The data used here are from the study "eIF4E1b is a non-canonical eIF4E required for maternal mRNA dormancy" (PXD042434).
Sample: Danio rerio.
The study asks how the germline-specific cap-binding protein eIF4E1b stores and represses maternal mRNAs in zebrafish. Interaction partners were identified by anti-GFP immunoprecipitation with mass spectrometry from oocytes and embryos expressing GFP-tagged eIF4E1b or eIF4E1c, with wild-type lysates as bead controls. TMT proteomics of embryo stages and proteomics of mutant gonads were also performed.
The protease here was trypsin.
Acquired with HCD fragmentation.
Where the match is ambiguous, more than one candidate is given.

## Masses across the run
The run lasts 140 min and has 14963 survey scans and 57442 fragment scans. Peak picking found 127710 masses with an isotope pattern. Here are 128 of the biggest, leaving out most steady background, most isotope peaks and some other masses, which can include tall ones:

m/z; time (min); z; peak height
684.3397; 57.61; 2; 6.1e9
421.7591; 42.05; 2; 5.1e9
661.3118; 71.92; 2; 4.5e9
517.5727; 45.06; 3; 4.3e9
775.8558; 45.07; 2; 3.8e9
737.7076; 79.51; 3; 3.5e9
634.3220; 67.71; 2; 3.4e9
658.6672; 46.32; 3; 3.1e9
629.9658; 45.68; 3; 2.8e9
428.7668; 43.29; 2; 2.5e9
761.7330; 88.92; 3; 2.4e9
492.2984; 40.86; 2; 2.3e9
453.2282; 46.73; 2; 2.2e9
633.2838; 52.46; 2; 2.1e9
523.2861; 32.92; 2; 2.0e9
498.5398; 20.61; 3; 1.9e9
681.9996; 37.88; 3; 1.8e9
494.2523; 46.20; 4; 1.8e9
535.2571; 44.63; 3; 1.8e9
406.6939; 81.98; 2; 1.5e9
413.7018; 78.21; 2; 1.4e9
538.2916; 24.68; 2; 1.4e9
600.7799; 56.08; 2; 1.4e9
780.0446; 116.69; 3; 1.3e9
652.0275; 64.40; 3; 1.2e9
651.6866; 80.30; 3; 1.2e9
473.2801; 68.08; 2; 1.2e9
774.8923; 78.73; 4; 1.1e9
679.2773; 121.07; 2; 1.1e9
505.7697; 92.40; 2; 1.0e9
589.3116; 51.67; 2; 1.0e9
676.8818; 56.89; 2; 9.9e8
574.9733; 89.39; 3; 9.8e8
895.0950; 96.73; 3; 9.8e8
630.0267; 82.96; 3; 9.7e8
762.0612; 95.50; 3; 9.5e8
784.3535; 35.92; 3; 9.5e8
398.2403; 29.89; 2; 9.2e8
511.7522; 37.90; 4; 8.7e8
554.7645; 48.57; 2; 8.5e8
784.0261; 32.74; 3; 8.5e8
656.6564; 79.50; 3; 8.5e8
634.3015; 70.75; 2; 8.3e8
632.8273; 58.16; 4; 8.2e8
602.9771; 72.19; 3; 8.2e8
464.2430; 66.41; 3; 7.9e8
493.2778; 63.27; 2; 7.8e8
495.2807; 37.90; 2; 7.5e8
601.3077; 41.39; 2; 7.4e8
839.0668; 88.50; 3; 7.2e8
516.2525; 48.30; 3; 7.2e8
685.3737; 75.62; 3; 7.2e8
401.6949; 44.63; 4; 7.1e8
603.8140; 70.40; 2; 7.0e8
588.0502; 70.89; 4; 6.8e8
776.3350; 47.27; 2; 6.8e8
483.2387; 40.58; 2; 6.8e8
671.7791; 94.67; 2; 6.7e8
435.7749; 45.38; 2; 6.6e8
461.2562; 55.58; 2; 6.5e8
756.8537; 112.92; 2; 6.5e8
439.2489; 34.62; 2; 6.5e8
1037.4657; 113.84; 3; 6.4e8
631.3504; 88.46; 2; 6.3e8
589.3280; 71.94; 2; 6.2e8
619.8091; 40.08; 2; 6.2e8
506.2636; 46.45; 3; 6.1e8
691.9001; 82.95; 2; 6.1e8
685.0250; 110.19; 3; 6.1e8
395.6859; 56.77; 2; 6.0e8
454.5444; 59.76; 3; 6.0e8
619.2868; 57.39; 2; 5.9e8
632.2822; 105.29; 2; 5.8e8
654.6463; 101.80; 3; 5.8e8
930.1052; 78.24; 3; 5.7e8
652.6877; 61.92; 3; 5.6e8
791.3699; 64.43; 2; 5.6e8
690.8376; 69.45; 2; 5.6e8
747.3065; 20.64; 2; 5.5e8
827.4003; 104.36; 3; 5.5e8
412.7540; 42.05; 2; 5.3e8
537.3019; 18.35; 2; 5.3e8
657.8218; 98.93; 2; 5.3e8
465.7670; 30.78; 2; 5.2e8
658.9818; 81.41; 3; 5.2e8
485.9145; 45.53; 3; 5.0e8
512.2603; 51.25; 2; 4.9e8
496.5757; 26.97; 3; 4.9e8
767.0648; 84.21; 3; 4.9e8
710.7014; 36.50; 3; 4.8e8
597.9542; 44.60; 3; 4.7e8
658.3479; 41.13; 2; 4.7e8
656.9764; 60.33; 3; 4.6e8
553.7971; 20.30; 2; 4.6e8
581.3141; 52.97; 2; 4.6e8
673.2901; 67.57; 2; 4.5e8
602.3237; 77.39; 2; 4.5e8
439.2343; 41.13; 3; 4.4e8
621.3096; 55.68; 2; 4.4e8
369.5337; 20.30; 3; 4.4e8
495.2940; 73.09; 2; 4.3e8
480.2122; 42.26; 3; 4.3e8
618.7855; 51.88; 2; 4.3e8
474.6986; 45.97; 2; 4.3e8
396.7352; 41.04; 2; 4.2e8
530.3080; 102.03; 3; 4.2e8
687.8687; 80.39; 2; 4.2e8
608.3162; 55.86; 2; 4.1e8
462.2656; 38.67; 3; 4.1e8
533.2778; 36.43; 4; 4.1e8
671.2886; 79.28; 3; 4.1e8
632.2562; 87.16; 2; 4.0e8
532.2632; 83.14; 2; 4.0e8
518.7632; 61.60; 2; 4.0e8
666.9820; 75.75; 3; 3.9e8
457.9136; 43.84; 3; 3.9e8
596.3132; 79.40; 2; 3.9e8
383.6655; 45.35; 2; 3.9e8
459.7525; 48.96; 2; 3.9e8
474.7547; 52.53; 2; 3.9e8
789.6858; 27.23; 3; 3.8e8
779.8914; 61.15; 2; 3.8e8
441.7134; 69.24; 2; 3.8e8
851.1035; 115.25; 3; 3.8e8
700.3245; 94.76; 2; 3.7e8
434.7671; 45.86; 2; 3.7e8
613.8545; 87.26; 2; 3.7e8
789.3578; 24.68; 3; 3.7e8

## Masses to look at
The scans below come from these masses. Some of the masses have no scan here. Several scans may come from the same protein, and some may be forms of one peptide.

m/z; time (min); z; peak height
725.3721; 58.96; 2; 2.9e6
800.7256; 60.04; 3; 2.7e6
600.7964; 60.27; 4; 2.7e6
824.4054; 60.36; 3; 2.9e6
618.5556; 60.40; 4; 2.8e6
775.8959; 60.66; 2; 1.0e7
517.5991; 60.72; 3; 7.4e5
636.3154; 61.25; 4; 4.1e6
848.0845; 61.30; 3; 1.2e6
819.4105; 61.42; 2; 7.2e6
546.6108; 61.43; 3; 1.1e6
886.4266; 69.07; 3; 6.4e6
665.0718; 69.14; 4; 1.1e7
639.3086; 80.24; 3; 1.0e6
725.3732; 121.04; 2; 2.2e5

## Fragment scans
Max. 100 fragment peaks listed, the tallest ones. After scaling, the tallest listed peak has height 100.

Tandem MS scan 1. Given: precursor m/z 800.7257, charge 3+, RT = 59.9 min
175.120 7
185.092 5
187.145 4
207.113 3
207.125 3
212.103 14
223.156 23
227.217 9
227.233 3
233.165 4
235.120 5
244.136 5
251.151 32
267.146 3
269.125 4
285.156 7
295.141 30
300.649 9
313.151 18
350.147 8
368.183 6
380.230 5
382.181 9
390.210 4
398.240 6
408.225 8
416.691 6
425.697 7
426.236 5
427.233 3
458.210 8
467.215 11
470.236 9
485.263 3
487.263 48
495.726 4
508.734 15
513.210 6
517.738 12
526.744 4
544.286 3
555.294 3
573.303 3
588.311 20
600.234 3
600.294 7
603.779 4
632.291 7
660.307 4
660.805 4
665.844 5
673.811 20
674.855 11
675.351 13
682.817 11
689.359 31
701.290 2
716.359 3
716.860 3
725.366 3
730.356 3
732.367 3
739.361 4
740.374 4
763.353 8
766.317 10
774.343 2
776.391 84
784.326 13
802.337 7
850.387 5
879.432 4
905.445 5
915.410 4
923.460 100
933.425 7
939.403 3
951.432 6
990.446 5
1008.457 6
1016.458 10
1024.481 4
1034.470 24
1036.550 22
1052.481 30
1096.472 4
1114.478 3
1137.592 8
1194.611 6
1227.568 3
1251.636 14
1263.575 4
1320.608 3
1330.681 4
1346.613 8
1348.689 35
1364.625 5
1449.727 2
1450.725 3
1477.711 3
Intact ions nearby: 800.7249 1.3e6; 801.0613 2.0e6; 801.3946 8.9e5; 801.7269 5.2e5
Annotation: y1 at 175.120, internal PH-CO at 207.125, internal PGG at 212.103, a2 at 223.156, internal PH at 235.120, y5++ at 244.136, b2 at 251.151, b5++ at 300.649, internal TPGG at 313.151, internal PHD at 350.147, b6++ at 382.181, y4 at 390.210, b7-H2O++ at 416.691, b7++ at 425.697, internal PGGTL at 426.236, b8-H2O++ at 467.215, y5-NH3 at 470.236, b4 at 485.263, y5 at 487.263, internal PHDY at 513.210, b9-H2O++ at 517.738, b9++ at 526.744, internal PGGTLF at 573.303, y6 at 588.311, b5 at 600.294, b11++ at 603.779, b12++ at 632.291, y14-H2O++ at 665.844, b13-H2O++ at 673.811, b13++ at 682.817, y7 at 689.359, internal PHDYST at 701.290, y15-NH3++ at 716.860, y15++ at 725.366, b14-H2O++ at 730.356, b14++ at 739.361, b6 at 763.353, y8 at 776.391, b7 at 850.387, y9-H2O at 905.445, y9 at 923.460, b8-H2O at 933.425, b8 at 951.432, a9 at 1024.481, b9-H2O at 1034.470, y10 at 1036.550, b9 at 1052.481, y11 at 1137.592, y12 at 1194.611, y13 at 1251.636, b12 at 1263.575, y14-H2O at 1330.681, b13-H2O at 1346.613, y14 at 1348.689, b13 at 1364.625, y15 at 1449.727, y15 iso1 at 1450.725, b14 at 1477.711
Match: HLPHDYSTTPGGTLFSTTPGGTR
Assignment confidence: very strong, 99%

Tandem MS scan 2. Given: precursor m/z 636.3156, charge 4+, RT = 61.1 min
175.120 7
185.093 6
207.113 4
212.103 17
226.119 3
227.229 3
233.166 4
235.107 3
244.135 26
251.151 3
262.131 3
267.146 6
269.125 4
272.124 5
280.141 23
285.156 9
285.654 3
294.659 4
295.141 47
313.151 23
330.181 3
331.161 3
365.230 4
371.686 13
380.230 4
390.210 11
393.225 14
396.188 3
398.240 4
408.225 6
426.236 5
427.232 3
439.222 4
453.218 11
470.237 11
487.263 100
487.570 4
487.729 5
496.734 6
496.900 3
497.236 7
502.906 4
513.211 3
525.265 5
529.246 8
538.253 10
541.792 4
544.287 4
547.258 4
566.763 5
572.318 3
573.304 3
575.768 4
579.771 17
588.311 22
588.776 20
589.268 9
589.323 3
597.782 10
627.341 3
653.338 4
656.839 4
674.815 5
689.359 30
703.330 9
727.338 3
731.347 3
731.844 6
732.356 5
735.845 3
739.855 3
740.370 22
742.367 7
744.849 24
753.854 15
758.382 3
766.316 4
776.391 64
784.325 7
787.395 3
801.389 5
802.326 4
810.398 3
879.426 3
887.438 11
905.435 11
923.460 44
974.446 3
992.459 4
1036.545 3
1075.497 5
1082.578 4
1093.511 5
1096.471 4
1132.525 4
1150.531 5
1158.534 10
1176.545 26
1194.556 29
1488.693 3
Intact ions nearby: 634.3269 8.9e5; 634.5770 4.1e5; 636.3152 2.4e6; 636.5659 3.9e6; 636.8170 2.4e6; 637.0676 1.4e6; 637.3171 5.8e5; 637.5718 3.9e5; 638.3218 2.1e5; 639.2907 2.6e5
Relative to scan 1, this peptide measures about 142.08 Da heavier. Recurring here: scan 1's y4, y5, y5++, y6, y7, y8, y9 and y10. Shifted by that mass, divided by the ion's charge: that scan's b2 to 393.225 (b4 here), b4 to 627.341 (b6 here), b5 to 742.367 (b7 here), b5++ to 371.686 (b7++ here), b6 to 905.435 (b8 here).
Annotation: y1 at 175.120, internal FS-CO at 207.113, internal PGG at 212.103, internal FS at 235.107, y5++ at 244.135, internal HL at 251.151, b3-H2O at 262.131, b3 at 280.141, y6-H2O++ at 285.654, y6++ at 294.659, internal TPGG at 313.151, a4 at 365.230, b7++ at 371.686, y4 at 390.210, b4 at 393.225, internal PGGTL at 426.236, b8++ at 453.218, y5-NH3 at 470.237, y5 at 487.263, b9-H2O++ at 487.729, b9++ at 496.734, b9++ iso1 at 497.236, b15+++ at 502.906, internal PHDY at 513.211, b10-H2O++ at 538.253, b10++ at 547.258, internal PGGTLF at 573.304, y6 at 588.311, b11-H2O++ at 588.776, b11++ at 597.782, b6 at 627.341, b13++ at 674.815, y7 at 689.359, b14++ at 703.330, b7 at 742.367, b15-H2O++ at 744.849, b15++ at 753.854, y8-H2O at 758.382, y8 at 776.391, b16-H2O++ at 801.389, b16++ at 810.398, b8 at 905.435, y9 at 923.460, b9-H2O at 974.446, b9 at 992.459, y10 at 1036.545, b10 at 1093.511, b11-H2O at 1176.545, b11 at 1194.556, b15-H2O at 1488.693
Match: AAHLPHDYSTTPGGTLFSTTPGGTR
Assignment confidence: very strong, 99%

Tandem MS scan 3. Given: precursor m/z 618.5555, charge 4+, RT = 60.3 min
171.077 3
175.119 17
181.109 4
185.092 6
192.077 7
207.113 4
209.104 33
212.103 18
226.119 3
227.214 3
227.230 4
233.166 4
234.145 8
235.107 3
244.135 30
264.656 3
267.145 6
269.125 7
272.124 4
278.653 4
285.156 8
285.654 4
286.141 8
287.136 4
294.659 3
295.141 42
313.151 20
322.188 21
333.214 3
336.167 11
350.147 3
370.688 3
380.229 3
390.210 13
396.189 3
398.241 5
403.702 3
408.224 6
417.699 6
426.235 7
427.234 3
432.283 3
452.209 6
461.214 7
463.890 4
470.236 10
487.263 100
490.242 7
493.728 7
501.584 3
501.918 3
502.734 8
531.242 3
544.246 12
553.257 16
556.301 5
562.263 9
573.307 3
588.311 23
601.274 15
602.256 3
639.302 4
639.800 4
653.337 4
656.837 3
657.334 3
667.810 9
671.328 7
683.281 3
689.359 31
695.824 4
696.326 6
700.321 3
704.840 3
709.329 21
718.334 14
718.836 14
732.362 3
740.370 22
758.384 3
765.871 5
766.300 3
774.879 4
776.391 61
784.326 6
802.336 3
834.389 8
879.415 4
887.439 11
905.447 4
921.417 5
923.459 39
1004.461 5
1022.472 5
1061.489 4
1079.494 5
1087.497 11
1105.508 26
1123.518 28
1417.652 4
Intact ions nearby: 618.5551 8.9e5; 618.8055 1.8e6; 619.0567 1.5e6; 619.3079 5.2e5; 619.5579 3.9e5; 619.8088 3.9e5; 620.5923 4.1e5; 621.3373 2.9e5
Compared with scan 1, the neutral mass is about 71.04 Da heavier. Shared peaks include that scan's y1, y4, y5, y5++, y6, y7, y8 and y9. Moved by the same mass, divided by the ion's charge: that scan's b2 to 322.188 (b3 here), b4 to 556.301 (b5 here), b5 to 671.328 (b6 here), b5++ to 336.167 (b6++ here), b6 to 834.389 (b7 here).
Annotation: y1 at 175.119, a2 at 181.109, internal FS-CO at 207.113, b2 at 209.104, internal PGG at 212.103, internal FS at 235.107, y5++ at 244.135, b5++ at 278.653, y6-H2O++ at 285.654, y6++ at 294.659, internal TPGG at 313.151, b3 at 322.188, b6++ at 336.167, internal PHD at 350.147, y4 at 390.210, b7++ at 417.699, internal PGGTL at 426.235, b8-H2O++ at 452.209, b8++ at 461.214, y5-NH3 at 470.236, y5 at 487.263, b9-H2O++ at 502.734, b10-H2O++ at 553.257, b5 at 556.301, b10++ at 562.263, internal PGGTLF at 573.307, y6 at 588.311, b12++ at 639.302, b12++ iso1 at 639.800, b13++ at 667.810, b6 at 671.328, y7 at 689.359, b14-H2O++ at 709.329, b14++ at 718.334, b14++ iso1 at 718.836, y8-H2O at 758.384, b15-H2O++ at 765.871, b15++ at 774.879, y8 at 776.391, b7 at 834.389, y9-H2O at 905.447, b8 at 921.417, y9 at 923.459, b9-H2O at 1004.461, b9 at 1022.472, b10-H2O at 1105.508, b10 at 1123.518, b14-H2O at 1417.652
Match: AHLPHDYSTTPGGTLFSTTPGGTR
Assignment confidence: very strong, 99%

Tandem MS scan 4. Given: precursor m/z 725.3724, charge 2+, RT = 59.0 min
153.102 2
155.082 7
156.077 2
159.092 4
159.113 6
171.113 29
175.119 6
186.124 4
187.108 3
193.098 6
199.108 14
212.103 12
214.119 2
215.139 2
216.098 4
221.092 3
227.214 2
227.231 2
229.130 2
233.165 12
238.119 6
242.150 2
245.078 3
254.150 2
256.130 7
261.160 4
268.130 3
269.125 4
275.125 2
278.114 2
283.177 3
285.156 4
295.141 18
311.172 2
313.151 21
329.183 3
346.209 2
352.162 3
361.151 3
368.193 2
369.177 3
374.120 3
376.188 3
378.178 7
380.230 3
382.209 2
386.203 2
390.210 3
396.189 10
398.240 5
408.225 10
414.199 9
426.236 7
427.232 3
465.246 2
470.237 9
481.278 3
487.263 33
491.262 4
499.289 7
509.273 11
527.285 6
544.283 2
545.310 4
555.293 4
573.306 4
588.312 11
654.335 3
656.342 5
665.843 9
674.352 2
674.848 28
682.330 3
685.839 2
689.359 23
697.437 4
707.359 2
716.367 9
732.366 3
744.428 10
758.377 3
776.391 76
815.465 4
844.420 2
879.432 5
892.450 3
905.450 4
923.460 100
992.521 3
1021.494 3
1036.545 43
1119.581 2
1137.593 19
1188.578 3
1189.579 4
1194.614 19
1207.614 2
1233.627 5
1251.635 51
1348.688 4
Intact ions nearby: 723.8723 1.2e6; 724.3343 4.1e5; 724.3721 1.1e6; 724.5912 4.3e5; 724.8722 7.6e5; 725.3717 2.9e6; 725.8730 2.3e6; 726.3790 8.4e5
Compared with scan 1, this peptide measures about 950.43 Da lighter. Shared peaks include that scan's y7, y8, y9, y10, y11, y12, y13 and y14. Shifted by that mass: scan 1's b12 to 313.151 (b4 here), b13 to 414.199 (b5 here), b14 to 527.285 (b6 here).
Annotation: internal PG at 155.082, a2 at 171.113, y1 at 175.119, b2 at 199.108, internal PGG at 212.103, internal TL at 215.139, internal GGT at 216.098, internal LF-CO at 233.165, b3-H2O at 238.119, b3 at 256.130, internal LF at 261.160, a4 at 285.156, b4-H2O at 295.141, b4 at 313.151, internal GGTL at 329.183, a5 at 386.203, y4 at 390.210, b5-H2O at 396.189, b5 at 414.199, internal PGGTL at 426.236, y5-NH3 at 470.237, y5 at 487.263, a6 at 499.289, b6-H2O at 509.273, b6 at 527.285, internal PGGTLF at 573.306, y6 at 588.312, b7-H2O at 656.342, y14-H2O++ at 665.843, b7 at 674.352, y14++ at 674.848, y7 at 689.359, precursor-H2O++ at 716.367, y8-H2O at 758.377, y8 at 776.391, b9-H2O at 844.420, y9-H2O at 905.450, y9 at 923.460, y10 at 1036.545, y11-H2O at 1119.581, y11 at 1137.593, y12 at 1194.614, y13-H2O at 1233.627, y13 at 1251.635, y14 at 1348.688
Match: TPGGTLFSTTPGGTR
Assignment confidence: very strong, 99%

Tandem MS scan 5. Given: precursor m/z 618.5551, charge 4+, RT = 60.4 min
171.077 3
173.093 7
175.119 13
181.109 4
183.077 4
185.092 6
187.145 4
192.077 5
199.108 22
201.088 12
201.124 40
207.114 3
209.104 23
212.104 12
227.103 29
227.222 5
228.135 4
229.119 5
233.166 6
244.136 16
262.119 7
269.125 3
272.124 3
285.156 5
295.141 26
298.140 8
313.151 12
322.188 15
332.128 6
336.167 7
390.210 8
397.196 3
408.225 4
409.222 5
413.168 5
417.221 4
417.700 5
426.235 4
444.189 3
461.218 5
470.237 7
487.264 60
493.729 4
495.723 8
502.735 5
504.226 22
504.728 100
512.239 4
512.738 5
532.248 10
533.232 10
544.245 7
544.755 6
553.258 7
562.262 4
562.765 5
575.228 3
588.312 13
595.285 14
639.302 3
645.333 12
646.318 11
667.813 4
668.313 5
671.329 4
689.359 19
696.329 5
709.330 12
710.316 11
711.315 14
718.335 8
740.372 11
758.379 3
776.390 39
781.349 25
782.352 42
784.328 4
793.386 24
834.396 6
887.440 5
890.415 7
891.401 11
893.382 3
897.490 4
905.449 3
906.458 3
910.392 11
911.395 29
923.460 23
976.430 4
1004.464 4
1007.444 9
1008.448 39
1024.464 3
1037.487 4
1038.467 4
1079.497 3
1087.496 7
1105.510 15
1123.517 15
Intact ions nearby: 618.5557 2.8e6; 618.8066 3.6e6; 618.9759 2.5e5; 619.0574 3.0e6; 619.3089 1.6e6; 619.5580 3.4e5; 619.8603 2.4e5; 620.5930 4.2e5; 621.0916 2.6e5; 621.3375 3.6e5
Same precursor as scan 3 and at about the same time. Shared peaks include that scan's y1, y4, y5, y5++, y6, y7, y8 and y9.
Annotation: y1 at 175.119, a2 at 181.109, b2 at 209.104, internal PGG at 212.104, y5++ at 244.136, internal TPGG at 313.151, b3 at 322.188, b6++ at 336.167, y4 at 390.210, b7++ at 417.700, internal PGGTL at 426.235, b8++ at 461.218, y5-NH3 at 470.237, y5 at 487.264, b9-H2O++ at 502.735, b10-H2O++ at 553.258, b10++ at 562.262, b10++ iso1 at 562.765, y6 at 588.312, b12++ at 639.302, b13++ at 667.813, b13++ iso1 at 668.313, b6 at 671.329, y7 at 689.359, b14-H2O++ at 709.330, b14++ at 718.335, y8-H2O at 758.379, y8 at 776.390, b7 at 834.396, y9-H2O at 905.449, y9-H2O iso1 at 906.458, y9 at 923.460, b9-H2O at 1004.464, b10-H2O at 1105.510, b10 at 1123.517
Match: AHLPHDYSTTPGGTLFSTTPGGTR
Assignment confidence: very strong, 99%

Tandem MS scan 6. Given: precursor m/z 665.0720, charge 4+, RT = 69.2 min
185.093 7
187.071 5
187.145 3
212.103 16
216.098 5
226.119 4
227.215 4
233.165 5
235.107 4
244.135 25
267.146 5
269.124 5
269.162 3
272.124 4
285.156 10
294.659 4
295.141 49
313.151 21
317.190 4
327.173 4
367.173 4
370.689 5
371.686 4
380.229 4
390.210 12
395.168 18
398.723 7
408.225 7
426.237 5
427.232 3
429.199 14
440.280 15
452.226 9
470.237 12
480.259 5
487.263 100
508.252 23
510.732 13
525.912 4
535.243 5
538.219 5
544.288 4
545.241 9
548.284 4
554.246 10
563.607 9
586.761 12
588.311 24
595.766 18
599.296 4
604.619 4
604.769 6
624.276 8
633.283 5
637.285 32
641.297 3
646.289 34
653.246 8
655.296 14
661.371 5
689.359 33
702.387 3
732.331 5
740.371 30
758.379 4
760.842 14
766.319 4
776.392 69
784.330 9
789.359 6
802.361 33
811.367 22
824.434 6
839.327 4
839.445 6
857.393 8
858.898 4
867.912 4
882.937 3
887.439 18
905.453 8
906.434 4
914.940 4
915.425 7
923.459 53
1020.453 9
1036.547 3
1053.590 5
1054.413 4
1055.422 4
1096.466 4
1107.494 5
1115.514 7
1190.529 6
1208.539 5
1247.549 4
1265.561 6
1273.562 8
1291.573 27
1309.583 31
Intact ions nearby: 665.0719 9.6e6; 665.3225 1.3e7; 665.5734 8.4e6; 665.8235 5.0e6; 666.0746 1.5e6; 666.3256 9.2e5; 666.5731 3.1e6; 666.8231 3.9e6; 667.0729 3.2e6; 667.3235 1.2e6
Compared with scan 2, the neutral mass is about 115.03 Da heavier. Recurring here: scan 2's y5, y5++, y6, y6++, y7, y8, y9 and y10. Shifted by that mass, divided by the ion's charge: that scan's b3 to 395.168 (b4 here), b4 to 508.252 (b5 here), b7 to 857.393 (b8 here), b7++ to 429.199 (b8++ here), b8 to 1020.453 (b9 here).
Annotation: b2 at 187.071, internal PGG at 212.103, internal GGT at 216.098, internal FS at 235.107, y5++ at 244.135, y6++ at 294.659, internal TPGG at 313.151, a4 at 367.173, b7++ at 371.686, y4 at 390.210, b4 at 395.168, internal PGGTL at 426.237, b8++ at 429.199, y5-NH3 at 470.237, a5 at 480.259, y5 at 487.263, b5 at 508.252, b9++ at 510.732, b10-H2O++ at 545.241, b10++ at 554.246, y6 at 588.311, b11-H2O++ at 595.766, b11++ at 604.769, b12-H2O++ at 646.289, b12++ at 655.296, y7 at 689.359, b14++ at 732.331, y8-H2O at 758.379, b15++ at 760.842, y8 at 776.392, b16-H2O++ at 802.361, b16++ at 811.367, b8 at 857.393, b17-H2O++ at 858.898, b17++ at 867.912, y9-H2O at 905.453, y9-NH3 at 906.434, y9 at 923.459, b9 at 1020.453, y10 at 1036.547, b10 at 1107.494, b11-H2O at 1190.529, b11 at 1208.539, b12-H2O at 1291.573, b12 at 1309.583
Match: DAAHLPHDYSTTPGGTLFSTTPGGTR
Assignment confidence: very strong, 99%

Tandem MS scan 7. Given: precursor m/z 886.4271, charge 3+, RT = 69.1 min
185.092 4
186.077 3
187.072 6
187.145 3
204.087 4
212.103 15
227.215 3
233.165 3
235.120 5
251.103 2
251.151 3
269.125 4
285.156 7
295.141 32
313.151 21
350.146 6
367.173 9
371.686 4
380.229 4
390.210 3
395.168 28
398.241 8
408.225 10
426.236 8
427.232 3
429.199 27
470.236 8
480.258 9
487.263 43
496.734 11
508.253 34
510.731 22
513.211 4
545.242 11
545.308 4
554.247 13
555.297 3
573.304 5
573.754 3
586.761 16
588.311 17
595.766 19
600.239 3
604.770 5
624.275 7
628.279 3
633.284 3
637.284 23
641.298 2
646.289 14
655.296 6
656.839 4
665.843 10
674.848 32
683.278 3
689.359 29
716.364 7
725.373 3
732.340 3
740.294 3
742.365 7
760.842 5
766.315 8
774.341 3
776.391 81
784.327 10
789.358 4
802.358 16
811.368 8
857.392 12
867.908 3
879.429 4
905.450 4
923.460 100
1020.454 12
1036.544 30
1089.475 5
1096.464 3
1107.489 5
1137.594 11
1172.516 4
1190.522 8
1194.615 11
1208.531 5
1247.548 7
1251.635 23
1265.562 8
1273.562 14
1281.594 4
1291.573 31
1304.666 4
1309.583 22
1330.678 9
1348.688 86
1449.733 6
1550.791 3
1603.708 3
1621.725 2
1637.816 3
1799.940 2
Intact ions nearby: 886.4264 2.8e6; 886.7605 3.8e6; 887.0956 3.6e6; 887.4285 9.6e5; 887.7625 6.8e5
Same neutral mass as scan 6, at another charge and at about the same time. Shared peaks include that scan's b17++, y4, y5, y6, y7, y8, y9 and y10.
Annotation: b2 at 187.072, internal PGG at 212.103, internal PH at 235.120, internal YS at 251.103, internal HL at 251.151, internal TPGG at 313.151, internal PHD at 350.146, a4 at 367.173, b7++ at 371.686, y4 at 390.210, b4 at 395.168, internal PGGTL at 426.236, b8++ at 429.199, y5-NH3 at 470.236, a5 at 480.258, y5 at 487.263, b5 at 508.253, b9++ at 510.731, internal PHDY at 513.211, b10-H2O++ at 545.242, b10++ at 554.247, internal PGGTLF at 573.304, y6 at 588.311, b11-H2O++ at 595.766, internal PHDYS at 600.239, b11++ at 604.770, b12-H2O++ at 646.289, b12++ at 655.296, y14-H2O++ at 665.843, y14++ at 674.848, y7 at 689.359, y15-H2O++ at 716.364, y15++ at 725.373, b7 at 742.365, b15++ at 760.842, y8 at 776.391, b16-H2O++ at 802.358, b16++ at 811.368, b8 at 857.392, b17++ at 867.908, y9-H2O at 905.450, y9 at 923.460, b9 at 1020.454, y10 at 1036.544, b10-H2O at 1089.475, b10 at 1107.489, y11 at 1137.594, b11-H2O at 1190.522, y12 at 1194.615, b11 at 1208.531, y13 at 1251.635, a12 at 1281.594, b12-H2O at 1291.573, b12 at 1309.583, y14-H2O at 1330.678, y14 at 1348.688, y15 at 1449.733, y16 at 1550.791, b16-H2O at 1603.708, b16 at 1621.725, y17 at 1637.816
Match: DAAHLPHDYSTTPGGTLFSTTPGGTR
Assignment confidence: very strong, 99%

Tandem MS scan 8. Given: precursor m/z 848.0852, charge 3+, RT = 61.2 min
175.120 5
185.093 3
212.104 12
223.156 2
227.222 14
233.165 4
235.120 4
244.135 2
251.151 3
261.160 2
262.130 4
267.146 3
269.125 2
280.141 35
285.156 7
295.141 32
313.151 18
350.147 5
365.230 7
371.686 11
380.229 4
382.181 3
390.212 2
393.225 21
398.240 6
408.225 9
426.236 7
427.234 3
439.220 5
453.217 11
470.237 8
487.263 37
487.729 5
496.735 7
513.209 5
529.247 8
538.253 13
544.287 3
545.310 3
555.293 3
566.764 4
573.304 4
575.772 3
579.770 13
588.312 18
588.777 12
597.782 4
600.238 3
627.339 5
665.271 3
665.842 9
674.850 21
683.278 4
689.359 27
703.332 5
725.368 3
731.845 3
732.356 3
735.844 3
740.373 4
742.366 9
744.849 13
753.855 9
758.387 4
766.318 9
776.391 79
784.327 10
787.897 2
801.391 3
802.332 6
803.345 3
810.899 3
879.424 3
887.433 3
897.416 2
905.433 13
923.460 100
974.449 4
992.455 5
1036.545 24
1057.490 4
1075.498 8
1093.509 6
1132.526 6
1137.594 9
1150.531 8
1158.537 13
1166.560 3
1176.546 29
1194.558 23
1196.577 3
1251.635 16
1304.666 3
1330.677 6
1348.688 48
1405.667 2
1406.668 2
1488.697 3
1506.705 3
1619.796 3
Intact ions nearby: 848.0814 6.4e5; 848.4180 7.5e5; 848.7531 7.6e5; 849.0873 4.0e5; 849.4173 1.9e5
Same neutral mass as scan 2, in a different charge state and at about the same time. Recurring here: that scan's y4, y5, y5++, y6, y7, y8, y9 and y10.
Annotation: y1 at 175.120, internal PGG at 212.104, internal HL-CO at 223.156, internal LF-CO at 233.165, internal PH at 235.120, y5++ at 244.135, internal HL at 251.151, internal LF at 261.160, b3-H2O at 262.130, b3 at 280.141, internal TPGG at 313.151, internal PHD at 350.147, a4 at 365.230, b7++ at 371.686, y4 at 390.212, b4 at 393.225, internal PGGTL at 426.236, b8++ at 453.217, y5-NH3 at 470.237, y5 at 487.263, b9-H2O++ at 487.729, b9++ at 496.735, internal PHDY at 513.209, b10-H2O++ at 538.253, internal PGGTLF at 573.304, y6 at 588.312, b11-H2O++ at 588.777, b11++ at 597.782, b6 at 627.339, y14-H2O++ at 665.842, y14++ at 674.850, y7 at 689.359, b14++ at 703.332, y15++ at 725.368, b7 at 742.366, b15-H2O++ at 744.849, b15++ at 753.855, y8-H2O at 758.387, y8 at 776.391, b16-H2O++ at 801.391, y17-NH3++ at 810.899, b8 at 905.433, y9 at 923.460, b9-H2O at 974.449, b9 at 992.455, y10 at 1036.545, b10 at 1093.509, y11 at 1137.594, a11 at 1166.560, b11-H2O at 1176.546, b11 at 1194.558, y13 at 1251.635, y14-H2O at 1330.677, y14 at 1348.688, b15-H2O at 1488.697, b15 at 1506.705, b16 at 1619.796
Match: AAHLPHDYSTTPGGTLFSTTPGGTR
Assignment confidence: very strong, 99%

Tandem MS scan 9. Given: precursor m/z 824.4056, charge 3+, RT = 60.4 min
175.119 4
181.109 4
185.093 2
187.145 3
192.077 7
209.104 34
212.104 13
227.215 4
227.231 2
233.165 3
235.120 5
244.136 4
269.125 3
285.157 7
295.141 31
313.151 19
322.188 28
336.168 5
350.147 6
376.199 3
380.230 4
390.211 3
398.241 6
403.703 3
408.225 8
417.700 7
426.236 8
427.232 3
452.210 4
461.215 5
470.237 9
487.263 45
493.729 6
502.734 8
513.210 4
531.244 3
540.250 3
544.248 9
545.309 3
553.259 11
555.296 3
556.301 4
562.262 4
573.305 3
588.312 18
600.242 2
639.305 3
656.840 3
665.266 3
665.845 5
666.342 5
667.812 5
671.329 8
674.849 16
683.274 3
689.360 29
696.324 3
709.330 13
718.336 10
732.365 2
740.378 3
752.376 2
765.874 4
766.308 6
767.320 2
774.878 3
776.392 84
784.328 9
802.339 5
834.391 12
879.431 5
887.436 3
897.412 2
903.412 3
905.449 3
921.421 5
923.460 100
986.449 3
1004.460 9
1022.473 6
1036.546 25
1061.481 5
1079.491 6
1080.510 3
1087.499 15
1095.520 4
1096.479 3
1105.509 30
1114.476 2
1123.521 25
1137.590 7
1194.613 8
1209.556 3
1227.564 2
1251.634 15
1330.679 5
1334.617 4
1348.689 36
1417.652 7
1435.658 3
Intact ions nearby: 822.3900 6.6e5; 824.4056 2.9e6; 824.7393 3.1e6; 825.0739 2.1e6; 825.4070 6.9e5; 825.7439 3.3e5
Same neutral mass as scan 3, in a different charge state and at about the same time. The peaks in common include that scan's y1, y4, y5, y5++, y6, y7, y8 and y9.
Annotation: y1 at 175.119, a2 at 181.109, b2 at 209.104, internal PGG at 212.104, internal PH at 235.120, y5++ at 244.136, internal TPGG at 313.151, b3 at 322.188, b6++ at 336.168, internal PHD at 350.147, y4 at 390.211, b7++ at 417.700, internal PGGTL at 426.236, b8-H2O++ at 452.210, b8++ at 461.215, y5-NH3 at 470.237, y5 at 487.263, b9-H2O++ at 502.734, internal PHDY at 513.210, b10-H2O++ at 553.259, b5 at 556.301, b10++ at 562.262, internal PGGTLF at 573.305, y6 at 588.312, internal PHDYS at 600.242, b12++ at 639.305, y14-H2O++ at 665.845, y14-H2O++ iso1 at 666.342, b13++ at 667.812, b6 at 671.329, y14++ at 674.849, y7 at 689.360, b14-H2O++ at 709.330, b14++ at 718.336, b15-H2O++ at 765.874, b15++ at 774.878, y8 at 776.392, b7 at 834.391, b8-H2O at 903.412, y9-H2O at 905.449, b8 at 921.421, y9 at 923.460, b9-H2O at 1004.460, b9 at 1022.473, y10 at 1036.546, a10 at 1095.520, b10-H2O at 1105.509, b10 at 1123.521, y11 at 1137.590, y12 at 1194.613, y13 at 1251.634, y14-H2O at 1330.679, b13 at 1334.617, y14 at 1348.689, b14-H2O at 1417.652, b14 at 1435.658
Match: AHLPHDYSTTPGGTLFSTTPGGTR
Assignment confidence: very strong, 99%

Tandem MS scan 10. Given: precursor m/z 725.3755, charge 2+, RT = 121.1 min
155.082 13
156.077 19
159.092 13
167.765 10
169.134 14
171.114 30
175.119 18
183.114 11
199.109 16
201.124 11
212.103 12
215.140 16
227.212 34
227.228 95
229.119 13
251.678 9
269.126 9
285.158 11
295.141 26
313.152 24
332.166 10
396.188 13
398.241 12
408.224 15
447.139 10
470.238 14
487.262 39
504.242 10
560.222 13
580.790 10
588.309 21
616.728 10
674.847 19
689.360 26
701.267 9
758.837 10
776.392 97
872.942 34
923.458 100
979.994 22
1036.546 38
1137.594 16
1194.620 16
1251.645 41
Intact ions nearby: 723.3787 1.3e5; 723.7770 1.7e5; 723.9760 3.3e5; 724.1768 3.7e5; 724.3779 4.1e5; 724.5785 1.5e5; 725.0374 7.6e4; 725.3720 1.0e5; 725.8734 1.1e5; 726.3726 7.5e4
The same precursor as scan 4, but 62 min later. Recurring here: scan 4's y7, y8, y9, y10, y11, y12, y13 and y14++.
Annotation: internal PG at 155.082, a2 at 171.114, y1 at 175.119, b2 at 199.109, internal PGG at 212.103, internal TL at 215.140, a4 at 285.158, b4-H2O at 295.141, b4 at 313.152, b5-H2O at 396.188, y5-NH3 at 470.238, y5 at 487.262, y6 at 588.309, y14++ at 674.847, y7 at 689.360, y8 at 776.392, y9 at 923.458, y10 at 1036.546, y11 at 1137.594, y12 at 1194.620, y13 at 1251.645
Match: TPGGTLFSTTPGGTR
Assignment confidence: very strong, 99%

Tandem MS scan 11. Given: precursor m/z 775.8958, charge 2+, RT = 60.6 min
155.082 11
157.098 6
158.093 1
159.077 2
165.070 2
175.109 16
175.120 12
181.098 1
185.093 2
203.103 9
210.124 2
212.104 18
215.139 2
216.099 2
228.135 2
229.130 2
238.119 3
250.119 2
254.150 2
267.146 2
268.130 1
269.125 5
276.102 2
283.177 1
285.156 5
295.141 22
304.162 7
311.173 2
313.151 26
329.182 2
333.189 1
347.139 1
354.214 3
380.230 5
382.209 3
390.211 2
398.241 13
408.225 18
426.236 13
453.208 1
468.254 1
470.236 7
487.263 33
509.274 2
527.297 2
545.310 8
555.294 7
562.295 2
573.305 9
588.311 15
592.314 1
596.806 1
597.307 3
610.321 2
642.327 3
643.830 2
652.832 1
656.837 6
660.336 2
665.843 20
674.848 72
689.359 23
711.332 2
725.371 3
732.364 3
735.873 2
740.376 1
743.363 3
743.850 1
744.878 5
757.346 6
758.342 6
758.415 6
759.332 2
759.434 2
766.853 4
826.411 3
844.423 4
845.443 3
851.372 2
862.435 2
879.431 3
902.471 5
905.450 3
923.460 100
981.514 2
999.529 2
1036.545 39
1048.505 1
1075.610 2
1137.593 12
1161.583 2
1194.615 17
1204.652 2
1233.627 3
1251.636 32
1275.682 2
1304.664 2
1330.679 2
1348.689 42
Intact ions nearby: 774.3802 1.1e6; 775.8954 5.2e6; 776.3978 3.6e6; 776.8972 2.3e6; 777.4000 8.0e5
Compared with scan 10, this peptide measures about 101.04 Da heavier. Recurring here: that scan's y6, y7, y9, y10, y11, y12, y13 and y14++.
Annotation: internal PG at 155.082, y1-NH3 at 158.093, internal GT at 159.077, a2 at 175.109, y1 at 175.120, b2-H2O at 185.093, b2 at 203.103, internal PGG at 212.104, internal TL at 215.139, internal GGT at 216.099, internal TPGG at 313.151, internal GGTL at 329.182, y3 at 333.189, y4 at 390.211, internal PGGTL at 426.236, y5-NH3 at 470.236, y5 at 487.263, internal PGGTLF at 573.305, y6 at 588.311, b7-H2O at 610.321, y14-H2O++ at 665.843, y14++ at 674.848, y7 at 689.359, y15++ at 725.371, b9-H2O at 844.423, b9 at 862.435, y9-H2O at 905.450, y9 at 923.460, y10 at 1036.545, y11 at 1137.593, b12 at 1161.583, y12 at 1194.615, y13-H2O at 1233.627, y13 at 1251.636, y14-H2O at 1330.679, y14 at 1348.689
Match: TTPGGTLFSTTPGGTR
Assignment confidence: very strong, 99%

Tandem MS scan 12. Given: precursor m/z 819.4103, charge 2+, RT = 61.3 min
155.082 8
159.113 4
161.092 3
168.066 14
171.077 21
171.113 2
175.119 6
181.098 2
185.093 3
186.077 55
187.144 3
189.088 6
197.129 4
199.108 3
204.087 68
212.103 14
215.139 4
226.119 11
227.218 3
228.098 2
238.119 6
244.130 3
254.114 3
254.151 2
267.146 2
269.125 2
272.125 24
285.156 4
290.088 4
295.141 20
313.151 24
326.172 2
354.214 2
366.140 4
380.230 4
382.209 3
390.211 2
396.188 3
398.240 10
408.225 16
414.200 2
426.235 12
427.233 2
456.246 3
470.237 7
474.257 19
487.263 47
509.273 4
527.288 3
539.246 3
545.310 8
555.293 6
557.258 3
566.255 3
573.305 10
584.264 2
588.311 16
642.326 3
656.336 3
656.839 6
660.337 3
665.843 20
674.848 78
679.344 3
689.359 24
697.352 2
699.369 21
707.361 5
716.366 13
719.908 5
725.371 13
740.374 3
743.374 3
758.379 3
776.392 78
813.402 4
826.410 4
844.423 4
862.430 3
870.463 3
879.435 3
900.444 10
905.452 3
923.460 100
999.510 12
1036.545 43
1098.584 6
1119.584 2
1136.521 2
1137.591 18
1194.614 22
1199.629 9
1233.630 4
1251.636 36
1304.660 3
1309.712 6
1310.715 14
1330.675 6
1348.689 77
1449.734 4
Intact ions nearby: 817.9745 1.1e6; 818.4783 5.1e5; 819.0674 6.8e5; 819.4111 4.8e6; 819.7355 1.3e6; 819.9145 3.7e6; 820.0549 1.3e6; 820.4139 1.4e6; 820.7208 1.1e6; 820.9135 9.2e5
Relative to scan 11, the neutral mass is about 87.03 Da heavier. Shared peaks include scan 11's y9, y10, y11, y12, y13, y14, y14++ and y15++.
Annotation: internal PG at 155.082, a2 at 161.092, b2-H2O at 171.077, internal TP-CO at 171.113, y1 at 175.119, internal TP-H2O at 181.098, internal TL-CO at 187.144, b2 at 189.088, internal TL-H2O at 197.129, internal TP at 199.108, internal PGG at 212.103, internal TL at 215.139, b3-H2O at 272.125, internal TPGG at 313.151, y4 at 390.211, internal PGGTL at 426.235, y5-NH3 at 470.237, y5 at 487.263, internal PGGTLF at 573.305, b7-H2O at 584.264, y6 at 588.311, y14-H2O++ at 665.843, y14++ at 674.848, y7 at 689.359, b8-H2O at 697.352, y15-H2O++ at 716.366, y15++ at 725.371, y8-H2O at 758.379, y8 at 776.392, b9-H2O at 844.423, b9 at 862.430, y9-H2O at 905.452, y9 at 923.460, y10 at 1036.545, y11-H2O at 1119.584, y11 at 1137.591, y12 at 1194.614, y13-H2O at 1233.630, y13 at 1251.636, y14-H2O at 1330.675, y14 at 1348.689, y15 at 1449.734
Match: STTPGGTLFSTTPGGTR
Assignment confidence: very strong, 99%

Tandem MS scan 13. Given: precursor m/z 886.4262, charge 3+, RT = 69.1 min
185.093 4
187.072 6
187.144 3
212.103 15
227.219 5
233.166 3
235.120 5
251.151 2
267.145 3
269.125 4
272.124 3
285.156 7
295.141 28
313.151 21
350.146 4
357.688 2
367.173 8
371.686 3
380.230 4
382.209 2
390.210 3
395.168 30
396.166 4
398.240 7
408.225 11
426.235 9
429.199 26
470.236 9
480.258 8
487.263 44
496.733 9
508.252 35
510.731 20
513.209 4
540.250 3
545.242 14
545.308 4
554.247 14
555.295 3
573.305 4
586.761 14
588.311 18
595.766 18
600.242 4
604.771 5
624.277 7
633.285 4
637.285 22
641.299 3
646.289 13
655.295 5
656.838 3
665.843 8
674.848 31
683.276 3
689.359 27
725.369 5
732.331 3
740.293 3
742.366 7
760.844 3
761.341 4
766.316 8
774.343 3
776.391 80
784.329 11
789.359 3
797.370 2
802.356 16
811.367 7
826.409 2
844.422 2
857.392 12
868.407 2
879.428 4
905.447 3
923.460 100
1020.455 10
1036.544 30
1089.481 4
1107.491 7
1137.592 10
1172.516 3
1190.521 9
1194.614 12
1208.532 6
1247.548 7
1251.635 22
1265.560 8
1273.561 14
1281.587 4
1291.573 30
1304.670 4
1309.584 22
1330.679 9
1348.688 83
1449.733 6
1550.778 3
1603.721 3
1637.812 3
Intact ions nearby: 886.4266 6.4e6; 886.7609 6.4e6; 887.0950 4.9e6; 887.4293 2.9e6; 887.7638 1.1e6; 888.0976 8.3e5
The same neutral mass as scan 6, in a different charge state and at about the same time. The peaks in common include that scan's b16++, y4, y5, y6, y7, y8, y9 and y10.
Annotation: b2 at 187.072, internal PGG at 212.103, internal PH at 235.120, internal HL at 251.151, internal TPGG at 313.151, internal PHD at 350.146, a4 at 367.173, b7++ at 371.686, y4 at 390.210, b4 at 395.168, internal PGGTL at 426.235, b8++ at 429.199, y5-NH3 at 470.236, a5 at 480.258, y5 at 487.263, b5 at 508.252, b9++ at 510.731, internal PHDY at 513.209, b10-H2O++ at 545.242, b10++ at 554.247, internal PGGTLF at 573.305, y6 at 588.311, b11-H2O++ at 595.766, internal PHDYS at 600.242, b11++ at 604.771, b12-H2O++ at 646.289, b12++ at 655.295, y14-H2O++ at 665.843, y14++ at 674.848, y7 at 689.359, y15++ at 725.369, b14++ at 732.331, b7 at 742.366, b15++ at 760.844, b15++ iso1 at 761.341, y8 at 776.391, b16-H2O++ at 802.356, b16++ at 811.367, b8 at 857.392, y9-H2O at 905.447, y9 at 923.460, b9 at 1020.455, y10 at 1036.544, b10-H2O at 1089.481, b10 at 1107.491, y11 at 1137.592, b11-H2O at 1190.521, y12 at 1194.614, b11 at 1208.532, y13 at 1251.635, a12 at 1281.587, b12-H2O at 1291.573, b12 at 1309.584, y14-H2O at 1330.679, y14 at 1348.688, y15 at 1449.733, y16 at 1550.778, b16-H2O at 1603.721, y17 at 1637.812
Match: DAAHLPHDYSTTPGGTLFSTTPGGTR
Assignment confidence: very strong, 99%

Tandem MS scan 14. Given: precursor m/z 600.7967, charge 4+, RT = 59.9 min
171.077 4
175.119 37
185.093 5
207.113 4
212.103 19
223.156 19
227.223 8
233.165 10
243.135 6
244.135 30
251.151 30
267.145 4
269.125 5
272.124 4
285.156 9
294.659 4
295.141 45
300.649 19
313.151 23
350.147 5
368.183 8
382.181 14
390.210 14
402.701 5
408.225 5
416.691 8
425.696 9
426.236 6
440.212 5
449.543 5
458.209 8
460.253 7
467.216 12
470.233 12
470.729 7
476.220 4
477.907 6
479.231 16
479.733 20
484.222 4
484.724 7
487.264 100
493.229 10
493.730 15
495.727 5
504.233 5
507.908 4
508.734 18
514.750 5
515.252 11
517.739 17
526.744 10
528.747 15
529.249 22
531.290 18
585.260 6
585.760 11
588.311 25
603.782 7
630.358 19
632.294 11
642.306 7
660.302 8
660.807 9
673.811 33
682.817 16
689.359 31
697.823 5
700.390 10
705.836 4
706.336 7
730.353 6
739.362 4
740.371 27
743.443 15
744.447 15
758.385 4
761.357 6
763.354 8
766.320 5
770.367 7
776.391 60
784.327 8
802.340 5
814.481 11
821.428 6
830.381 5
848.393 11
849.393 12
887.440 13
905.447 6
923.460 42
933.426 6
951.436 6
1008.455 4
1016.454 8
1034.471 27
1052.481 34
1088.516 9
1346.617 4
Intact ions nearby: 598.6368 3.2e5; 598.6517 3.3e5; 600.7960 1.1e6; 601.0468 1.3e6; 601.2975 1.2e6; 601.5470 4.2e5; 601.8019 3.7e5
Same neutral mass as scan 1, in a different charge state and at about the same time. The peaks in common include that scan's y1, y4, y5, y5++, y6, y7, y8 and y9.
Annotation: y1 at 175.119, internal PGG at 212.103, a2 at 223.156, b4++ at 243.135, y5++ at 244.135, b2 at 251.151, y6++ at 294.659, b5++ at 300.649, internal TPGG at 313.151, internal PHD at 350.147, b6++ at 382.181, y4 at 390.210, b7-H2O++ at 416.691, b7++ at 425.696, internal PGGTL at 426.236, b8-H2O++ at 467.216, y5-NH3 at 470.233, b8++ at 476.220, y5 at 487.264, b9-H2O++ at 517.739, b9++ at 526.744, y6 at 588.311, b11++ at 603.782, b12++ at 632.294, b13-H2O++ at 673.811, b13++ at 682.817, y7 at 689.359, b14-H2O++ at 730.353, b14++ at 739.362, y8-H2O at 758.385, b6 at 763.354, y8 at 776.391, y9-H2O at 905.447, y9 at 923.460, b8-H2O at 933.426, b8 at 951.436, b9-H2O at 1034.471, b9 at 1052.481, b13-H2O at 1346.617
Match: HLPHDYSTTPGGTLFSTTPGGTR
Assignment confidence: very strong, 99%

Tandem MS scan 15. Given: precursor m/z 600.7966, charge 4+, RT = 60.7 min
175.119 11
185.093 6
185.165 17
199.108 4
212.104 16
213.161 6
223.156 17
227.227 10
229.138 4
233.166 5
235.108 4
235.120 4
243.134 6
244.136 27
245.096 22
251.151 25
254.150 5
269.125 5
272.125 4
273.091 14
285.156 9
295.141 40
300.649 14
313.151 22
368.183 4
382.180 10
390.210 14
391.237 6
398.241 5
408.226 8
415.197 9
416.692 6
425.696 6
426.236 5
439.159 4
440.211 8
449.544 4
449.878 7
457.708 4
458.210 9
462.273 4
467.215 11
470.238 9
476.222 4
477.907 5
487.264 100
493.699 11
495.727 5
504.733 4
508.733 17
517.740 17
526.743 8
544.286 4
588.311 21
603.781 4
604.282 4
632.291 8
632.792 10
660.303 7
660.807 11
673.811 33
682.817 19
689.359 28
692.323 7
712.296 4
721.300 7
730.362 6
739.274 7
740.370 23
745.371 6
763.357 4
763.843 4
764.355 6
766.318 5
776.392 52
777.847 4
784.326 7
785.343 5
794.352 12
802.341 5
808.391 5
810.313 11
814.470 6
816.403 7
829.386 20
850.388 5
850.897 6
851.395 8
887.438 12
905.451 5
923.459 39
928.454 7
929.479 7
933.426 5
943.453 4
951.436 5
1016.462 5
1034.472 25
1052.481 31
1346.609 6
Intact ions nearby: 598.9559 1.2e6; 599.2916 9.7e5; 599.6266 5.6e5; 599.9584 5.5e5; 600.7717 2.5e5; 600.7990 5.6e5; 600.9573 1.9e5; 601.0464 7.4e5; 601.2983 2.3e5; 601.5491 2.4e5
Same precursor as scan 14. Recurring here: that scan's y1, y4, y5, y5++, y6, y7, y8 and y9.
Annotation: y1 at 175.119, internal TP at 199.108, internal PGG at 212.104, a2 at 223.156, internal FS at 235.108, internal PH at 235.120, b4++ at 243.134, y5++ at 244.136, b2 at 251.151, b5++ at 300.649, internal TPGG at 313.151, b6++ at 382.180, y4 at 390.210, b7-H2O++ at 416.692, b7++ at 425.696, internal PGGTL at 426.236, b8-H2O++ at 467.215, y5-NH3 at 470.238, b8++ at 476.222, y5 at 487.264, b9-H2O++ at 517.740, b9++ at 526.743, y6 at 588.311, b11++ at 603.781, b11++ iso1 at 604.282, b12++ at 632.291, b12++ iso1 at 632.792, b13-H2O++ at 673.811, b13++ at 682.817, y7 at 689.359, b6 at 763.357, y8 at 776.392, b7 at 850.388, y9-H2O at 905.451, y9 at 923.459, b8-H2O at 933.426, b8 at 951.436, b9 at 1052.481, b13-H2O at 1346.609
Match: HLPHDYSTTPGGTLFSTTPGGTR
Assignment confidence: very strong, 99%

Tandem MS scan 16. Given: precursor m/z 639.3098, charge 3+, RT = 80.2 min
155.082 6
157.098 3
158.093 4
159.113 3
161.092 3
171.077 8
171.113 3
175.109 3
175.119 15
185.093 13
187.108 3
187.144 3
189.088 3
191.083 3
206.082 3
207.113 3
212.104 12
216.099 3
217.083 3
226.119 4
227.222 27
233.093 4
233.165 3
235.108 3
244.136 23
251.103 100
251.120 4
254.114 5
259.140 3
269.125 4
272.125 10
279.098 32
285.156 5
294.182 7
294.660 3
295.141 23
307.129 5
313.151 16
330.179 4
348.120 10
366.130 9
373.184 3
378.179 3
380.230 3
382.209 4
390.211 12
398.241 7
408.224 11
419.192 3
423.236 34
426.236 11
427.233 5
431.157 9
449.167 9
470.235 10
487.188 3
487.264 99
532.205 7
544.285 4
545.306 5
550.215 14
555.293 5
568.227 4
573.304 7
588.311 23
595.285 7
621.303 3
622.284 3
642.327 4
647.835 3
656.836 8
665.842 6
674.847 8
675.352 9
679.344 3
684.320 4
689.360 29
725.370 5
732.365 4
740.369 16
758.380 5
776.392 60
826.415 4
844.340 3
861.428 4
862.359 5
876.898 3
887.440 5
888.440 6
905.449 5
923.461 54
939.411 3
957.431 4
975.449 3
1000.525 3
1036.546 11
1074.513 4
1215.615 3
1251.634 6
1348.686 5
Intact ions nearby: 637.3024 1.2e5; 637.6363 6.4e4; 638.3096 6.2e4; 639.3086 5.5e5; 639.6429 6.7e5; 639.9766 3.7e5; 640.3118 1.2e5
Against scan 12, this peptide measures about 278.10 Da heavier. Shared peaks include scan 12's y7, y8, y9, y10, y13, y14, y14++ and y15++.
Annotation: internal PG at 155.082, y1-NH3 at 158.093, internal ST-CO at 161.092, internal ST-H2O at 171.077, y1 at 175.119, internal ST at 189.088, internal FS-CO at 207.113, internal PGG at 212.104, internal GGT at 216.099, internal FS at 235.108, y5++ at 244.136, a2 at 251.103, y2-NH3 at 259.140, b2 at 279.098, y6++ at 294.660, internal TPGG at 313.151, b3-H2O at 348.120, b3 at 366.130, y4-NH3 at 373.184, y4 at 390.211, internal PGGTL at 426.236, b4-H2O at 449.167, y5-NH3 at 470.235, y5 at 487.264, b5-H2O at 550.215, b5 at 568.227, internal PGGTLF at 573.304, y6 at 588.311, y14-H2O++ at 665.842, y14++ at 674.847, y14++ iso1 at 675.352, y7 at 689.360, y15++ at 725.370, y8-H2O at 758.380, y8 at 776.392, b9-H2O at 862.359, y9-H2O at 905.449, y9 at 923.461, b10-H2O at 975.449, y10 at 1036.546, y13 at 1251.634, y14 at 1348.686
Match: DYSTTPGGTLFSTTPGGTR
Assignment confidence: very strong, 99%

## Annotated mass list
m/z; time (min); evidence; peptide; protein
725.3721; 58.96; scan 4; TPGGTLFSTTPGGTR; eif4ebp1
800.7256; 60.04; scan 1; HLPHDYSTTPGGTLFSTTPGGTR; eif4ebp1
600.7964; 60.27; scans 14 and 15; HLPHDYSTTPGGTLFSTTPGGTR; eif4ebp1
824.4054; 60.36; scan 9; AHLPHDYSTTPGGTLFSTTPGGTR; eif4ebp1
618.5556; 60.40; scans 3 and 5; AHLPHDYSTTPGGTLFSTTPGGTR; eif4ebp1
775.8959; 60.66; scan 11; TTPGGTLFSTTPGGTR; eif4ebp1
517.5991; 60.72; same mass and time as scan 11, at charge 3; TTPGGTLFSTTPGGTR; eif4ebp1
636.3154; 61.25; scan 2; AAHLPHDYSTTPGGTLFSTTPGGTR; eif4ebp1
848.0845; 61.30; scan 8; AAHLPHDYSTTPGGTLFSTTPGGTR; eif4ebp1
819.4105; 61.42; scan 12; STTPGGTLFSTTPGGTR; eif4ebp1
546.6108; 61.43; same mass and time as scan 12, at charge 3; STTPGGTLFSTTPGGTR; eif4ebp1
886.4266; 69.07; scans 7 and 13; DAAHLPHDYSTTPGGTLFSTTPGGTR; eif4ebp1
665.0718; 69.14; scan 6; DAAHLPHDYSTTPGGTLFSTTPGGTR; eif4ebp1
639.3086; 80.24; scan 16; DYSTTPGGTLFSTTPGGTR; eif4ebp1
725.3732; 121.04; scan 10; TPGGTLFSTTPGGTR; eif4ebp1

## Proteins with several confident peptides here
- Scans 1, 2, 3, 4, 5, 6, 7, 8, 9, 10, 11, 12, 13, 14, 15 and 16: 8 peptides of Eukaryotic translation initiation factor 4E-binding protein 1 (eif4ebp1, Q6PFS8). These scans cover residues 23-48 of its 120 residues.